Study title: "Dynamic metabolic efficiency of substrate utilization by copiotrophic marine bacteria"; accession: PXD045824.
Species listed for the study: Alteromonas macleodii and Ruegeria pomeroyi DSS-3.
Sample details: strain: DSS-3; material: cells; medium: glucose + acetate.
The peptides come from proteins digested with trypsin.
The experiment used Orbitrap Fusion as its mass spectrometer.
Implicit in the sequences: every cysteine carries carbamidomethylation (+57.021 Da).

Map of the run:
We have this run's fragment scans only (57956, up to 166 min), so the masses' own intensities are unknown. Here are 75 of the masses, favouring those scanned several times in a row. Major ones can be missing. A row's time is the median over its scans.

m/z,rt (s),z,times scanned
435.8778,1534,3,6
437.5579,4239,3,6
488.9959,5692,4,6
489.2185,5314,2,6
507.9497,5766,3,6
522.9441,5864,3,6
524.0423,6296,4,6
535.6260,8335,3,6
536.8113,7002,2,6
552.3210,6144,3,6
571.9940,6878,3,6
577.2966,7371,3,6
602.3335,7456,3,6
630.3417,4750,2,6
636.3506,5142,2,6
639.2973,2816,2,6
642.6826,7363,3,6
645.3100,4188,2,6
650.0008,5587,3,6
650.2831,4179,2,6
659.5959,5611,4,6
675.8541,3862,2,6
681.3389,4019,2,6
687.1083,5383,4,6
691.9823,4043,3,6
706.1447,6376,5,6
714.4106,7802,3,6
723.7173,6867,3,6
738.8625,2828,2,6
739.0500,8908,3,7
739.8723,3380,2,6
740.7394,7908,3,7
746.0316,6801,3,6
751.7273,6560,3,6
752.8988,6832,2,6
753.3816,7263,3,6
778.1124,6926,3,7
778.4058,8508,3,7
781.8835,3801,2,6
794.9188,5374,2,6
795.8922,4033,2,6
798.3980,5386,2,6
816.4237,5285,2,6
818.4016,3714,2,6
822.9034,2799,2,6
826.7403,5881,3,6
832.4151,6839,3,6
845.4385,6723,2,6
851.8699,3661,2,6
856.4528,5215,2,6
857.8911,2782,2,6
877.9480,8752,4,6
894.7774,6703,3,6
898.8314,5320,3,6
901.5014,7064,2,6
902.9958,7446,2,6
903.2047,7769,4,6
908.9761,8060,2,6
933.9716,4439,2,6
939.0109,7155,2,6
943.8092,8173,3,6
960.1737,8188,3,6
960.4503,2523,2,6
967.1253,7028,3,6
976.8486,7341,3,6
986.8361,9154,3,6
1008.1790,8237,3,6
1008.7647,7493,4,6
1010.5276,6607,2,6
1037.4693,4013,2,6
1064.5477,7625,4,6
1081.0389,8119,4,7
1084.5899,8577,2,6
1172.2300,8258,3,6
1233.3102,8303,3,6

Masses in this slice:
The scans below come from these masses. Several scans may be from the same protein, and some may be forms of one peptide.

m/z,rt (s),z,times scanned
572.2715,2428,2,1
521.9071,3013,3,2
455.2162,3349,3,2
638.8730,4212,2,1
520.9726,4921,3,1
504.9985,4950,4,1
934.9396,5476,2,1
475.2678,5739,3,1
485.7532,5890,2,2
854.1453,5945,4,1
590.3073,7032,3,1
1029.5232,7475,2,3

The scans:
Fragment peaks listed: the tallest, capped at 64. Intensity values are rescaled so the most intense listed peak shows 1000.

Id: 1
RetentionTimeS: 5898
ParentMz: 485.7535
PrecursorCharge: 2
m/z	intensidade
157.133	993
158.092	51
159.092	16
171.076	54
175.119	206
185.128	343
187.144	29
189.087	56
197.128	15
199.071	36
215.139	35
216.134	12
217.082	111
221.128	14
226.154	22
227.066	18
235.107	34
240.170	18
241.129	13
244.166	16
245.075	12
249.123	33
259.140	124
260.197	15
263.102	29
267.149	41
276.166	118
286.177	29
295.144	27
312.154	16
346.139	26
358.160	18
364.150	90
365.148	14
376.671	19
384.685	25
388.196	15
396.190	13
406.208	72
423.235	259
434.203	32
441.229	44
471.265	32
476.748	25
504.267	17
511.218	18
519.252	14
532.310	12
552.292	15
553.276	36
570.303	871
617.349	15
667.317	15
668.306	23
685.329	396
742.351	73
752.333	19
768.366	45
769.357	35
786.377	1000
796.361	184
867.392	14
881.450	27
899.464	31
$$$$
Best match: ALTDFFTR
Est. probability: 0.99
From: Hydrolase, alpha/beta fold family (SPO1258, Q5LU02)
Assignments: 157.13 a2 | 158.09 y1-NH3 | 175.12 y1 | 185.13 b2 | 187.14 internal-LT-CO | 189.09 internal-TD-CO | 197.13 internal-LT-H2O | 199.07 internal-TD-H2O | 215.14 internal-LT | 217.08 internal-TD | 221.13 internal-FT-CO | 235.11 internal-DF-CO | 249.12 internal-FT | 259.14 y2-NH3 | 263.10 internal-DF | 267.15 internal-FF-CO | 276.17 y2 | 286.18 b3 | 295.14 internal-FF | 346.14 internal-TDF-H2O | 364.15 internal-TDF | 384.69 y6-H2O 2+ | 396.19 internal-FFT | 406.21 y3-NH3 | 423.24 y3 | 441.23 y7-H2O 2+ | 476.75 prec-H2O 2+ | 511.22 internal-TDFF | 552.29 y4-H2O | 553.28 y4-NH3 | 570.30 y4 | 667.32 y5-H2O | 668.31 y5-NH3 | 685.33 y5 | 768.37 y6-H2O | 769.36 y6-NH3 | 786.38 y6 | 881.45 y7-H2O | 899.46 y7

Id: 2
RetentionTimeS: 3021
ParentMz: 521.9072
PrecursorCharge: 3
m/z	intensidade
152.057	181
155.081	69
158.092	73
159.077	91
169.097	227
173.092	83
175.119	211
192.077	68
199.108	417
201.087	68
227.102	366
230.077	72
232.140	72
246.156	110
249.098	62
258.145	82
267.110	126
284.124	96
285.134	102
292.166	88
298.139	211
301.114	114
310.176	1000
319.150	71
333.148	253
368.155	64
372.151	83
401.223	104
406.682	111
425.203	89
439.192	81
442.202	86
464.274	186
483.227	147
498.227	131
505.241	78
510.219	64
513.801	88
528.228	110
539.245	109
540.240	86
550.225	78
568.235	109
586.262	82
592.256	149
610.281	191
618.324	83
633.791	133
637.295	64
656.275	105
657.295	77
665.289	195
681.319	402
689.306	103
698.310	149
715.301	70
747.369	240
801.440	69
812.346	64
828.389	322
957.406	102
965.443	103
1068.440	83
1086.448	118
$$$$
Best match: APEATEHFAANDYK
Est. probability: 0.99
From: Hydrolase, alpha/beta fold family (SPO1258, Q5LU02)
Assignments: 169.10 b2 | 292.17 y2-H2O | 298.14 b3 | 301.11 internal-AND | 310.18 y2 | 368.16 internal-TEH | 372.15 internal-AAND | 425.20 y3 | 439.19 internal-ATEH | 442.20 b8 2+ | 483.23 y8 2+ | 498.23 y13 3+ | 528.23 internal-PEATE | 539.25 y4 | 610.28 y5 | 633.79 y11 2+ | 665.29 internal-PEATEH | 681.32 y6 | 689.31 y12-H2O 2+ | 698.31 y12 2+ | 828.39 y7 | 965.44 y8

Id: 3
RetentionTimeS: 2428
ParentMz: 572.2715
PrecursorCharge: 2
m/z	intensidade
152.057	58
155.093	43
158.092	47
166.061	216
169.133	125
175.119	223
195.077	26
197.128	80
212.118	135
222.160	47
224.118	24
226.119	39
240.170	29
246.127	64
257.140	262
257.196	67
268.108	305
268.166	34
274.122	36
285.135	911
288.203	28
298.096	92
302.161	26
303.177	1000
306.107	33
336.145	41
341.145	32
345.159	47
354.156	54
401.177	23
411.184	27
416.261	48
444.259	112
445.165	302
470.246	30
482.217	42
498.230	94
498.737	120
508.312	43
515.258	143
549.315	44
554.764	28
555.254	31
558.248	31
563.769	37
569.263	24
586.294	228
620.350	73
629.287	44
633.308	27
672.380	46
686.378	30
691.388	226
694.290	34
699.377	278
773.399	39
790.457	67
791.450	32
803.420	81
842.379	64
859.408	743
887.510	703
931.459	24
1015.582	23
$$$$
Best match: FHCIAPDQR
Est. probability: 0.99
From: Hydrolase, alpha/beta fold family (SPO1258, Q5LU02)
Assignments: 158.09 y1-NH3 | 175.12 y1 | 246.13 internal-CI-CO | 257.14 a2 | 274.12 internal-CI | 285.14 b2 | 298.10 internal-HC | 303.18 y2 | 341.15 internal-PDQ | 345.16 internal-CIA | 401.18 y3-NH3 | 411.18 internal-HCI | 445.17 b3 | 482.22 internal-HCIA | 498.23 y4-NH3 | 498.74 y8 2+ | 515.26 y4 | 558.25 b4 | 569.26 y5-NH3 | 586.29 y5 | 629.29 b5 | 699.38 y6 | 842.38 y7-NH3 | 859.41 y7
Likely also present: KKPVAGFIAGR, 2+, precursor 572.35. Ions: 257.20 b2 | 416.26 y4 | 620.35 y6 | 691.39 y7 | 790.46 y8 | 887.51 y9

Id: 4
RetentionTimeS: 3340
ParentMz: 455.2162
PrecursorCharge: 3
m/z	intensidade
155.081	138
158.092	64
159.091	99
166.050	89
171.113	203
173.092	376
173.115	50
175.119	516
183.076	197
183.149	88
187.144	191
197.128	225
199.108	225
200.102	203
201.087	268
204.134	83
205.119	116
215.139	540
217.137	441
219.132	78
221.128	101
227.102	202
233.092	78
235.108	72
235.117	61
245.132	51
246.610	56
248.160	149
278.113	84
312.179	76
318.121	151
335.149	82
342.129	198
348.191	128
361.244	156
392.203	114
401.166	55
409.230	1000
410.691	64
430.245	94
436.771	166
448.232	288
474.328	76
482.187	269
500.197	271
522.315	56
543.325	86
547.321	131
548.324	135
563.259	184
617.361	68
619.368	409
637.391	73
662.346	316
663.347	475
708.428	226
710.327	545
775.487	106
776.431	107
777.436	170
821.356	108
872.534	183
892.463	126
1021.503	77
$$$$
Best match: HMGGHDWLSPAR
Est. probability: 0.90
From: Hydrolase, alpha/beta fold family (SPO1258, Q5LU02)
Assignments: 158.09 y1-NH3 | 159.09 imm W | 175.12 y1 | 183.08 b4-H2O 2+ | 318.12 b6 2+ | 430.25 y4 | 543.33 y5 | 1021.50 y9-NH3

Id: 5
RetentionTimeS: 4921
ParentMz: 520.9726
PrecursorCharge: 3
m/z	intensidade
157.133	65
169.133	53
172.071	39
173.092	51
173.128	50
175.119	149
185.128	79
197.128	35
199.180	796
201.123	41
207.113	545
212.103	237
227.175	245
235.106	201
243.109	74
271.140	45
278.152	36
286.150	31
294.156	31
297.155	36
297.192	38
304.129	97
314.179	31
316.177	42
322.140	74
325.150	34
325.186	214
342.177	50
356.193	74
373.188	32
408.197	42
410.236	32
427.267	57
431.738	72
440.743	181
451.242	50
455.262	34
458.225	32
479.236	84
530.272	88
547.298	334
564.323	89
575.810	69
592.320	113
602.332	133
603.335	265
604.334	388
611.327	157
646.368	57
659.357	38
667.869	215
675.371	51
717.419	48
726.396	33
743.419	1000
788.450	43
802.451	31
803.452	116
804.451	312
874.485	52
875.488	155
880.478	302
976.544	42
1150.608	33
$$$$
Best match: LIIANGVHPVPFQR
Est. probability: 0.99
From: Hydrolase, alpha/beta fold family (SPO1258, Q5LU02)
Assignments: 157.13 internal-IA-CO | 169.13 internal-PV-CO | 172.07 internal-NG | 175.12 y1 | 185.13 internal-IA | 197.13 internal-PV | 199.18 a2 | 227.18 b2 | 243.11 internal-ANG | 271.14 internal-NGV | 286.15 y2-NH3 | 294.16 internal-GVH | 342.18 internal-ANGV | 356.19 internal-IANG | 373.19 internal-PFQ | 408.20 internal-NGVH | 440.74 y7 2+ | 530.27 y4-NH3 | 547.30 y4 | 575.81 y10 2+ | 611.33 y11 2+ | 646.37 y5 | 659.36 y12-NH3 2+ | 667.87 y12 2+ | 726.40 y6-NH3 | 743.42 y6 | 880.48 y7 | 1150.61 y10

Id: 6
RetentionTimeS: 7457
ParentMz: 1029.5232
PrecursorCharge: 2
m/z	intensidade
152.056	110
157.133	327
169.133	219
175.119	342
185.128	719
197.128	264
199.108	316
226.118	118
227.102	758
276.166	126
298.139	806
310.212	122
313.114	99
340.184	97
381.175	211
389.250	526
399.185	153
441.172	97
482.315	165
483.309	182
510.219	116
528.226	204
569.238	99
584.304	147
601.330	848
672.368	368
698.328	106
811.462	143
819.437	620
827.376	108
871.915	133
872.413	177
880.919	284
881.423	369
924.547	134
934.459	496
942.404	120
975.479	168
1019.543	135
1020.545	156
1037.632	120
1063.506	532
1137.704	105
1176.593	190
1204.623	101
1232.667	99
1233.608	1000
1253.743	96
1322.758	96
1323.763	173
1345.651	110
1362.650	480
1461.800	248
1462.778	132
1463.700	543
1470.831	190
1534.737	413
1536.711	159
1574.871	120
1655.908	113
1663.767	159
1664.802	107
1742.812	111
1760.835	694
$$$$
Best match: ALLPEATEGLEDFAPDLTR
Est. probability: 0.99
From: Hydrolase, alpha/beta fold family (SPO1258, Q5LU02)
Assignments: 157.13 a2 | 175.12 y1 | 185.13 b2 | 199.11 internal-PE-CO | 227.10 internal-PE | 276.17 y2 | 298.14 internal-PEA | 340.18 internal-LPE | 389.25 y3 | 399.19 internal-PEAT | 528.23 internal-PEATE | 584.30 y5-NH3 | 601.33 y5 | 672.37 y6 | 819.44 y7 | 871.92 y16-H2O 2+ | 872.41 y16-NH3 2+ | 880.92 y16 2+ | 881.42 y16 2+ 13C | 934.46 y8 | 1063.51 y9 | 1176.59 y10 | 1233.61 y11 | 1362.65 y12 | 1463.70 y13 | 1534.74 y14 | 1663.77 y15 | 1742.81 y16-H2O | 1760.84 y16

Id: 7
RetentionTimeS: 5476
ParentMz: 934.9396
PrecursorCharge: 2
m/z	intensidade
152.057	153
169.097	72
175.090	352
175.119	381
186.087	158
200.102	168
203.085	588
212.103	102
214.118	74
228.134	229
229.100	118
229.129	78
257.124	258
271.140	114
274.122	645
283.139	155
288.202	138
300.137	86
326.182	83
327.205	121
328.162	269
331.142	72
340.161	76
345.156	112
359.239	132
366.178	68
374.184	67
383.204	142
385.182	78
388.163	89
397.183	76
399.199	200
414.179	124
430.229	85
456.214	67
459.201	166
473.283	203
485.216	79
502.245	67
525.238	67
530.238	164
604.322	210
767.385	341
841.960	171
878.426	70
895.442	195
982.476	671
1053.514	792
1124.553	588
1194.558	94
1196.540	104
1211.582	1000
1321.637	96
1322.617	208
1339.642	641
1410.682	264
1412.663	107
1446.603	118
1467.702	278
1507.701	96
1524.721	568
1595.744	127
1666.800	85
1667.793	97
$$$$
Best match: AMAAGGAQSAASQYMNALR
Est. probability: 0.99
From: Hydrolase, alpha/beta fold family (SPO1258, Q5LU02)
Assignments: 175.09 a2 | 175.12 y1 | 186.09 internal-NA | 200.10 internal-AQ | 203.09 b2 | 257.12 internal-GAQ | 274.12 b3 | 288.20 y2 | 331.14 internal-MAAG | 345.16 b4 | 359.24 y3 | 459.20 b6 | 473.28 y4 | 502.25 a7 | 530.24 b7 | 604.32 y5 | 767.39 y6 | 878.43 y7-NH3 | 895.44 y7 | 982.48 y8 | 1053.51 y9 | 1124.55 y10 | 1194.56 y11-NH3 | 1211.58 y11 | 1321.64 y12-H2O | 1322.62 y12-NH3 | 1339.64 y12 | 1410.68 y13 | 1467.70 y14 | 1507.70 y15-NH3 | 1524.72 y15 | 1595.74 y16 | 1666.80 y17 | 1667.79 y17 13C

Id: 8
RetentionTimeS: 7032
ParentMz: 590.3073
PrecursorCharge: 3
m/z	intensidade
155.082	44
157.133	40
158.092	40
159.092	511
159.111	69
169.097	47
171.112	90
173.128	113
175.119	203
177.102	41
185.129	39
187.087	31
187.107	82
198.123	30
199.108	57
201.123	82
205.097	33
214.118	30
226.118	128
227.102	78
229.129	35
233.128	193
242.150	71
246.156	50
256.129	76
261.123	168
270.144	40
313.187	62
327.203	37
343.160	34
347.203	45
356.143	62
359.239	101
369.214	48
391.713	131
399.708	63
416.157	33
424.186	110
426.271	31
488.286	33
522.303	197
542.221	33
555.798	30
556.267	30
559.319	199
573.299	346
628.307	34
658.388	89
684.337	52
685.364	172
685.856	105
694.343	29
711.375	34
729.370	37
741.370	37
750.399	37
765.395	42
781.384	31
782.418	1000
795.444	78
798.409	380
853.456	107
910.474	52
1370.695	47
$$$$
Best match: VAAAILDWMPQPETAR
Est. probability: 0.99
From: Hydrolase, alpha/beta fold family (SPO1258, Q5LU02)
Assignments: 158.09 y1-NH3 | 159.09 imm W | 171.11 b2 | 175.12 y1 | 214.12 internal-AAA | 229.13 y2-NH3 | 242.15 b3 | 246.16 y2 | 313.19 b4 | 327.20 internal-AAAI | 347.20 y3 | 399.71 y7 2+ | 426.27 b5 | 556.27 y5-NH3 | 573.30 y5 | 684.34 y6-NH3 | 781.38 y7-NH3 | 798.41 y7
Likely also present: FGPEEWLKPYTVDHVAELAR, 4+, precursor 590.05. Ions: 205.10 b2 | 359.24 y3 | 488.29 y4 | 559.32 y5 | 658.39 y6 | 795.44 y7 | 910.47 y8

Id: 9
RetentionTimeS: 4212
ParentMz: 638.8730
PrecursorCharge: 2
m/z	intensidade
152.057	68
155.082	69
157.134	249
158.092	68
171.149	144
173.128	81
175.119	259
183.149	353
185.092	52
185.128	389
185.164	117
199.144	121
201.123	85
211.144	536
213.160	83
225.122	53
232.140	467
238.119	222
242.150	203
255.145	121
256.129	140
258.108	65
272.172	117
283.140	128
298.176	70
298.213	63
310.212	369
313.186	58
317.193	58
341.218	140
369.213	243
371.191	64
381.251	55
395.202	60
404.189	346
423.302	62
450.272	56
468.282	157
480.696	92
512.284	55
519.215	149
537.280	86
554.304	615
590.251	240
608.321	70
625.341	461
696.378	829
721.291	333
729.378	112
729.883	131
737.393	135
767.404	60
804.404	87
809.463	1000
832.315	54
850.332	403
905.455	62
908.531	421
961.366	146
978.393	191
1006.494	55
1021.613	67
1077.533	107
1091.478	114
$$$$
Best match: ASPLVIAAPGQPR
Est. probability: 0.99
From: Hydrolase, alpha/beta fold family (SPO1258, Q5LU02)
Assignments: 155.08 internal-PG | 158.09 y1-NH3 | 175.12 y1 | 183.15 internal-PL-CO | 185.09 internal-SP | 185.16 internal-LV-CO | 211.14 internal-PL | 213.16 internal-LV | 238.12 b3-H2O | 255.15 y2-NH3 | 256.13 b3 | 272.17 y2 | 283.14 internal-PGQ | 298.18 internal-SPL | 310.21 internal-PLV | 341.22 a4 | 369.21 b4 | 450.27 b5-H2O | 468.28 b5 | 537.28 y5-NH3 | 554.30 y5 | 608.32 y6-NH3 | 625.34 y6 | 696.38 y7 | 809.46 y8 | 908.53 y9 | 1021.61 y10
Likely also present: LALQEMADGDGR, 2+, precursor 638.30. Ions: 185.13 b2 | 232.14 y2 | 298.21 b3 | 404.19 y4 | 519.22 y5 | 590.25 y6 | 721.29 y7 | 850.33 y8 | 978.39 y9 | 1091.48 y10

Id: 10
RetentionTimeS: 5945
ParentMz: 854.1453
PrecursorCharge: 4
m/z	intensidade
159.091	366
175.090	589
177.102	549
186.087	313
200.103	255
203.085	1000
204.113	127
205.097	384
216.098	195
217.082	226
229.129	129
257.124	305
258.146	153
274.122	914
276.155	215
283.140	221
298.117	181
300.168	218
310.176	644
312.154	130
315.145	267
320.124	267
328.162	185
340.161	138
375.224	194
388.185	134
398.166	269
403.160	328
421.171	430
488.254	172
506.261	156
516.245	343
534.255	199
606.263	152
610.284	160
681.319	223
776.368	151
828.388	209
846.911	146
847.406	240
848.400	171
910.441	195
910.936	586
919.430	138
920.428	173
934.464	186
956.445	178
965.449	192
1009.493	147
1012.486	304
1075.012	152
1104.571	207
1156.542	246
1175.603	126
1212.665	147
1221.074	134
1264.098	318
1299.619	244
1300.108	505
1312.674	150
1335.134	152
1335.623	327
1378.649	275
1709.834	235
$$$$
Relative to scan 2, the neutral mass is about 1849.85 Da heavier. Shared peaks include that scan's y2, y5, y6, y7 and y8.
Best match: AMAAGGAQSAASQYMNALRAPEATEHFAANDYK
Est. probability: 0.90
From: Hydrolase, alpha/beta fold family (SPO1258, Q5LU02)
Assignments: 175.09 a2 | 186.09 internal-AGG | 200.10 internal-AAG | 203.09 b2 | 257.12 internal-GAQ | 274.12 b3 | 310.18 y2 | 610.28 y5 | 681.32 y6 | 828.39 y7 | 919.43 y25 3+ | 965.45 y8 | 1009.49 y18 2+ | 1075.01 y19 2+ | 1156.54 y20 2+ | 1264.10 y22 2+ | 1299.62 y23 2+ | 1335.13 y24 2+ | 1378.65 y25 2+
Likely also present: GFDTLWQPGQDHAGIATQMQVEK, 3+, precursor 853.08. Ions: 205.10 b2 | 276.16 y2 | 320.12 b3 | 375.22 y3 | 421.17 b4 | 534.26 b5 | 848.40 b7 | 934.46 y8 | 1104.57 y10 | 1175.60 y11 | 1312.67 y12 | 1709.83 y16

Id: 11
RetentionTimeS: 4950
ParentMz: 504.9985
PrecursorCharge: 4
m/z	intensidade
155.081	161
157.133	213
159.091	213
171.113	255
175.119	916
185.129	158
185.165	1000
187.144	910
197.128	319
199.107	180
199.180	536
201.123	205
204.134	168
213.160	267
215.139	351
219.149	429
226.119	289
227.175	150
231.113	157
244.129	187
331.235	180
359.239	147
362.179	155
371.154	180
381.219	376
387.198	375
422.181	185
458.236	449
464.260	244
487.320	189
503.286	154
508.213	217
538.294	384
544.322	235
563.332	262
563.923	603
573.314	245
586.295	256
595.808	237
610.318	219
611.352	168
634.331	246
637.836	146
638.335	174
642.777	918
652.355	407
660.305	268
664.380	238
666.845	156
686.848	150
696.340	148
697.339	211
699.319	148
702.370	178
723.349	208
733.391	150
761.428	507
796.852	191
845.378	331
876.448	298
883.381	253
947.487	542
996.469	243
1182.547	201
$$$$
Best match: ITIPGTDHWLCHQAPDR
Est. probability: 0.99
From: Hydrolase, alpha/beta fold family (SPO1258, Q5LU02)
Assignments: 159.09 imm W | 175.12 y1 | 187.14 a2 | 197.13 b2-H2O | 215.14 b2 | 362.18 y6 2+ | 371.15 internal-PGTD | 387.20 y3 | 458.24 y4 | 508.21 internal-PGTDH | 563.92 y14 3+ | 586.30 y5 | 660.31 y10 2+ | 723.35 y6 | 796.85 y13 2+ | 845.38 y14 2+ | 883.38 y7 | 996.47 y8 | 1182.55 y9
Likely also present: VILDKAEEMGVALK, 3+, precursor 505.95. Ions: 213.16 b2 | 331.24 y3 | 487.32 y5 | 876.45 y8 | 947.49 y9

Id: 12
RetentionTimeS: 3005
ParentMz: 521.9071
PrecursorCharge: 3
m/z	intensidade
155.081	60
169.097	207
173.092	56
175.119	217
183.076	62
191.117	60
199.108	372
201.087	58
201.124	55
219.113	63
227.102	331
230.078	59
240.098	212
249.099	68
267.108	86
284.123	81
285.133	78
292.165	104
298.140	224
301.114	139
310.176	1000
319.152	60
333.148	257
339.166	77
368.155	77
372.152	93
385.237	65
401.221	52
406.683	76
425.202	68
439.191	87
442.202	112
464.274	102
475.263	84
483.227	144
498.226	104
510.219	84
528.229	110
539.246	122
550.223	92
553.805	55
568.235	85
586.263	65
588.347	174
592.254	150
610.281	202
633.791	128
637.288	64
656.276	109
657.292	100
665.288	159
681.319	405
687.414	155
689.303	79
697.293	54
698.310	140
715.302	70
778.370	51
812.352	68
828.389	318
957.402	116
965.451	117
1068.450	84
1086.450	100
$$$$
Same precursor as scan 2 and at about the same time. Recurring here: scan 2's y5, y6, y7, y8, y8 2+, y11 2+, y12 2+ and y13 3+.
Best match: APEATEHFAANDYK
Est. probability: 0.99
From: Hydrolase, alpha/beta fold family (SPO1258, Q5LU02)
Assignments: 169.10 b2 | 292.17 y2-H2O | 298.14 b3 | 301.11 internal-AND | 310.18 y2 | 368.16 internal-TEH | 372.15 internal-AAND | 425.20 y3 | 439.19 internal-ATEH | 442.20 b8 2+ | 483.23 y8 2+ | 498.23 y13 3+ | 528.23 internal-PEATE | 539.25 y4 | 610.28 y5 | 633.79 y11 2+ | 665.29 internal-PEATEH | 681.32 y6 | 689.30 y12-H2O 2+ | 698.31 y12 2+ | 828.39 y7 | 965.45 y8

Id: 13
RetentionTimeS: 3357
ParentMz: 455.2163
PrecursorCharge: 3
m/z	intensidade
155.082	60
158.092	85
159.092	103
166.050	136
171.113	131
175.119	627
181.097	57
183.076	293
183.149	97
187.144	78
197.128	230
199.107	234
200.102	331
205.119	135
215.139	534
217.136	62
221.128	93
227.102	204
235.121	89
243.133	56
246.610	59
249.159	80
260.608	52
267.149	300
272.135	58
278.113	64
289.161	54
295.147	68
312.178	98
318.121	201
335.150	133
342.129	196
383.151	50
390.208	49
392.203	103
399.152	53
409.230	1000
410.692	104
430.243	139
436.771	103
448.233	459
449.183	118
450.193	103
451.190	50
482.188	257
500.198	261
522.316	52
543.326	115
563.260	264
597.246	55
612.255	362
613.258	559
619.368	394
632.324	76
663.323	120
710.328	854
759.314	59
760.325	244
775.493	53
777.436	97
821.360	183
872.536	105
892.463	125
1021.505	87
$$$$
Same precursor as scan 4 and at about the same time. Shared peaks include that scan's b6 2+, y1, y4 and y5.
Best match: HMGGHDWLSPAR
Est. probability: 0.99
From: Hydrolase, alpha/beta fold family (SPO1258, Q5LU02)
Assignments: 158.09 y1-NH3 | 159.09 imm W | 175.12 y1 | 183.08 b4-H2O 2+ | 260.61 b5 2+ | 318.12 b6 2+ | 383.15 b4 | 430.24 y4 | 543.33 y5

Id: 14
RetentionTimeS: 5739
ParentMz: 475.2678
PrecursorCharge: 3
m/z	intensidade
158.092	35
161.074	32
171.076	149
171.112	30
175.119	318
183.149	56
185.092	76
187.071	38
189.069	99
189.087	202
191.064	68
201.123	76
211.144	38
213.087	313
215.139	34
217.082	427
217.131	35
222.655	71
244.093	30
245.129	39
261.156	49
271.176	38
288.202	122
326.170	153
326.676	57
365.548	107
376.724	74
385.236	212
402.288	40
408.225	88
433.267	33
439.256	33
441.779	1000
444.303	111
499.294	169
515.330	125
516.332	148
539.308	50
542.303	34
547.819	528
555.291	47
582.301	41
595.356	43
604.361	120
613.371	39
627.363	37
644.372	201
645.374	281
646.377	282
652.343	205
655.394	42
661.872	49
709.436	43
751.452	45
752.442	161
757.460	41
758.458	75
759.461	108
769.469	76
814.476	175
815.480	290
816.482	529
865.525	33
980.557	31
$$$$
Best match: TDLPDLPLDRLR
Est. probability: 0.99
From: Hydrolase, alpha/beta fold family (SPO1258, Q5LU02)
Assignments: 158.09 y1-NH3 | 175.12 y1 | 183.15 internal-LP-CO | 185.09 internal-PD-CO | 189.09 a2 | 211.14 internal-LP | 213.09 internal-PD | 217.08 b2 | 222.66 y3 2+ | 271.18 y2-NH3 | 288.20 y2 | 326.17 internal-DLP | 365.55 y9 3+ | 376.72 y6-NH3 2+ | 385.24 y6 2+ | 433.27 y7-NH3 2+ | 439.26 internal-LPDL | 441.78 y7 2+ | 444.30 y3 | 499.29 y8 2+ | 539.31 y9-NH3 2+ | 542.30 y4-NH3 | 547.82 y9 2+ | 595.36 y10-H2O 2+ | 604.36 y10 2+ | 655.39 y5-NH3 | 661.87 y11 2+ | 751.45 y6-H2O | 752.44 y6-NH3 | 769.47 y6 | 865.53 y7-NH3 | 980.56 y8-NH3
Likely also present: ADLPFFGGK, 2+, precursor 476.25. Ions: 187.07 b2 | 261.16 y3 | 408.23 y4 | 555.29 y5 | 652.34 y6

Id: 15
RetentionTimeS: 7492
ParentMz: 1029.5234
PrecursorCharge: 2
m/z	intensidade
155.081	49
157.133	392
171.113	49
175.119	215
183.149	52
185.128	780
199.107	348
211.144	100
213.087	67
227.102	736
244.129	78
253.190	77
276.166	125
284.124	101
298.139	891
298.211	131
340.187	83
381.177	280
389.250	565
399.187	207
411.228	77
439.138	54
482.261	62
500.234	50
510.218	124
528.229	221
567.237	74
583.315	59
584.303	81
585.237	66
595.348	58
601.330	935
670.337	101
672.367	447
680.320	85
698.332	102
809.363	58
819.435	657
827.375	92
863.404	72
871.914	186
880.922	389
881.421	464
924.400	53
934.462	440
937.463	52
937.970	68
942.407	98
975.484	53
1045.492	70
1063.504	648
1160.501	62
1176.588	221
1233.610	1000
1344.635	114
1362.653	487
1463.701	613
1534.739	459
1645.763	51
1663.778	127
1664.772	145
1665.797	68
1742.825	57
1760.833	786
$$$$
Same precursor as scan 6. Recurring here: scan 6's y10, y11, y12, y13, y14, y15, y16 and y16 2+.
Best match: ALLPEATEGLEDFAPDLTR
Est. probability: 0.99
From: Hydrolase, alpha/beta fold family (SPO1258, Q5LU02)
Assignments: 157.13 a2 | 171.11 internal-GL | 175.12 y1 | 183.15 internal-LP-CO | 185.13 b2 | 199.11 internal-PE-CO | 211.14 internal-LP | 213.09 internal-PD | 227.10 internal-PE | 276.17 y2 | 284.12 internal-APD | 298.14 internal-PEA | 298.21 b3 | 340.19 internal-LPE | 389.25 y3 | 399.19 internal-PEAT | 528.23 internal-PEATE | 583.32 y5-H2O | 584.30 y5-NH3 | 595.35 b6 | 601.33 y5 | 672.37 y6 | 819.44 y7 | 871.91 y16-H2O 2+ | 880.92 y16 2+ | 881.42 y16 2+ 13C | 934.46 y8 | 937.46 y17 2+ | 937.97 y17 2+ 13C | 1045.49 y9-H2O | 1063.50 y9 | 1176.59 y10 | 1233.61 y11 | 1344.64 y12-H2O | 1362.65 y12 | 1463.70 y13 | 1534.74 y14 | 1645.76 y15-H2O | 1663.78 y15 | 1664.77 y15 13C | 1742.83 y16-H2O | 1760.83 y16

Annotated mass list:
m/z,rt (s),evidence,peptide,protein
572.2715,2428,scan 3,FHCIAPDQR,"Hydrolase, alpha/beta fold family (Q5LU02)"
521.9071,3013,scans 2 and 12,APEATEHFAANDYK,"Hydrolase, alpha/beta fold family (Q5LU02)"
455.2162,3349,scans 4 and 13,HMGGHDWLSPAR,"Hydrolase, alpha/beta fold family (Q5LU02)"
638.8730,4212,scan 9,ASPLVIAAPGQPR,"Hydrolase, alpha/beta fold family (Q5LU02)"
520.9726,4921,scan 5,LIIANGVHPVPFQR,"Hydrolase, alpha/beta fold family (Q5LU02)"
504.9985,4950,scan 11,ITIPGTDHWLCHQAPDR,"Hydrolase, alpha/beta fold family (Q5LU02)"
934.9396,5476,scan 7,AMAAGGAQSAASQYMNALR,"Hydrolase, alpha/beta fold family (Q5LU02)"
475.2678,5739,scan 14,TDLPDLPLDRLR,"Hydrolase, alpha/beta fold family (Q5LU02)"
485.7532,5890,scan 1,ALTDFFTR,"Hydrolase, alpha/beta fold family (Q5LU02)"
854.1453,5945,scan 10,AMAAGGAQSAASQYMNALRAPEATEHFAANDYK,"Hydrolase, alpha/beta fold family (Q5LU02)"
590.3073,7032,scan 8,VAAAILDWMPQPETAR,"Hydrolase, alpha/beta fold family (Q5LU02)"
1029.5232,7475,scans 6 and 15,ALLPEATEGLEDFAPDLTR,"Hydrolase, alpha/beta fold family (Q5LU02)"

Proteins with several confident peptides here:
- Scans 1, 2, 3, 4, 5, 6, 7, 8, 9, 10, 11, 12, 13, 14 and 15: 12 peptides of Hydrolase, alpha/beta fold family (SPO1258, Q5LU02). These scans cover residues 52-60, 120-186, 209-233 and 248-299 of its 299 residues.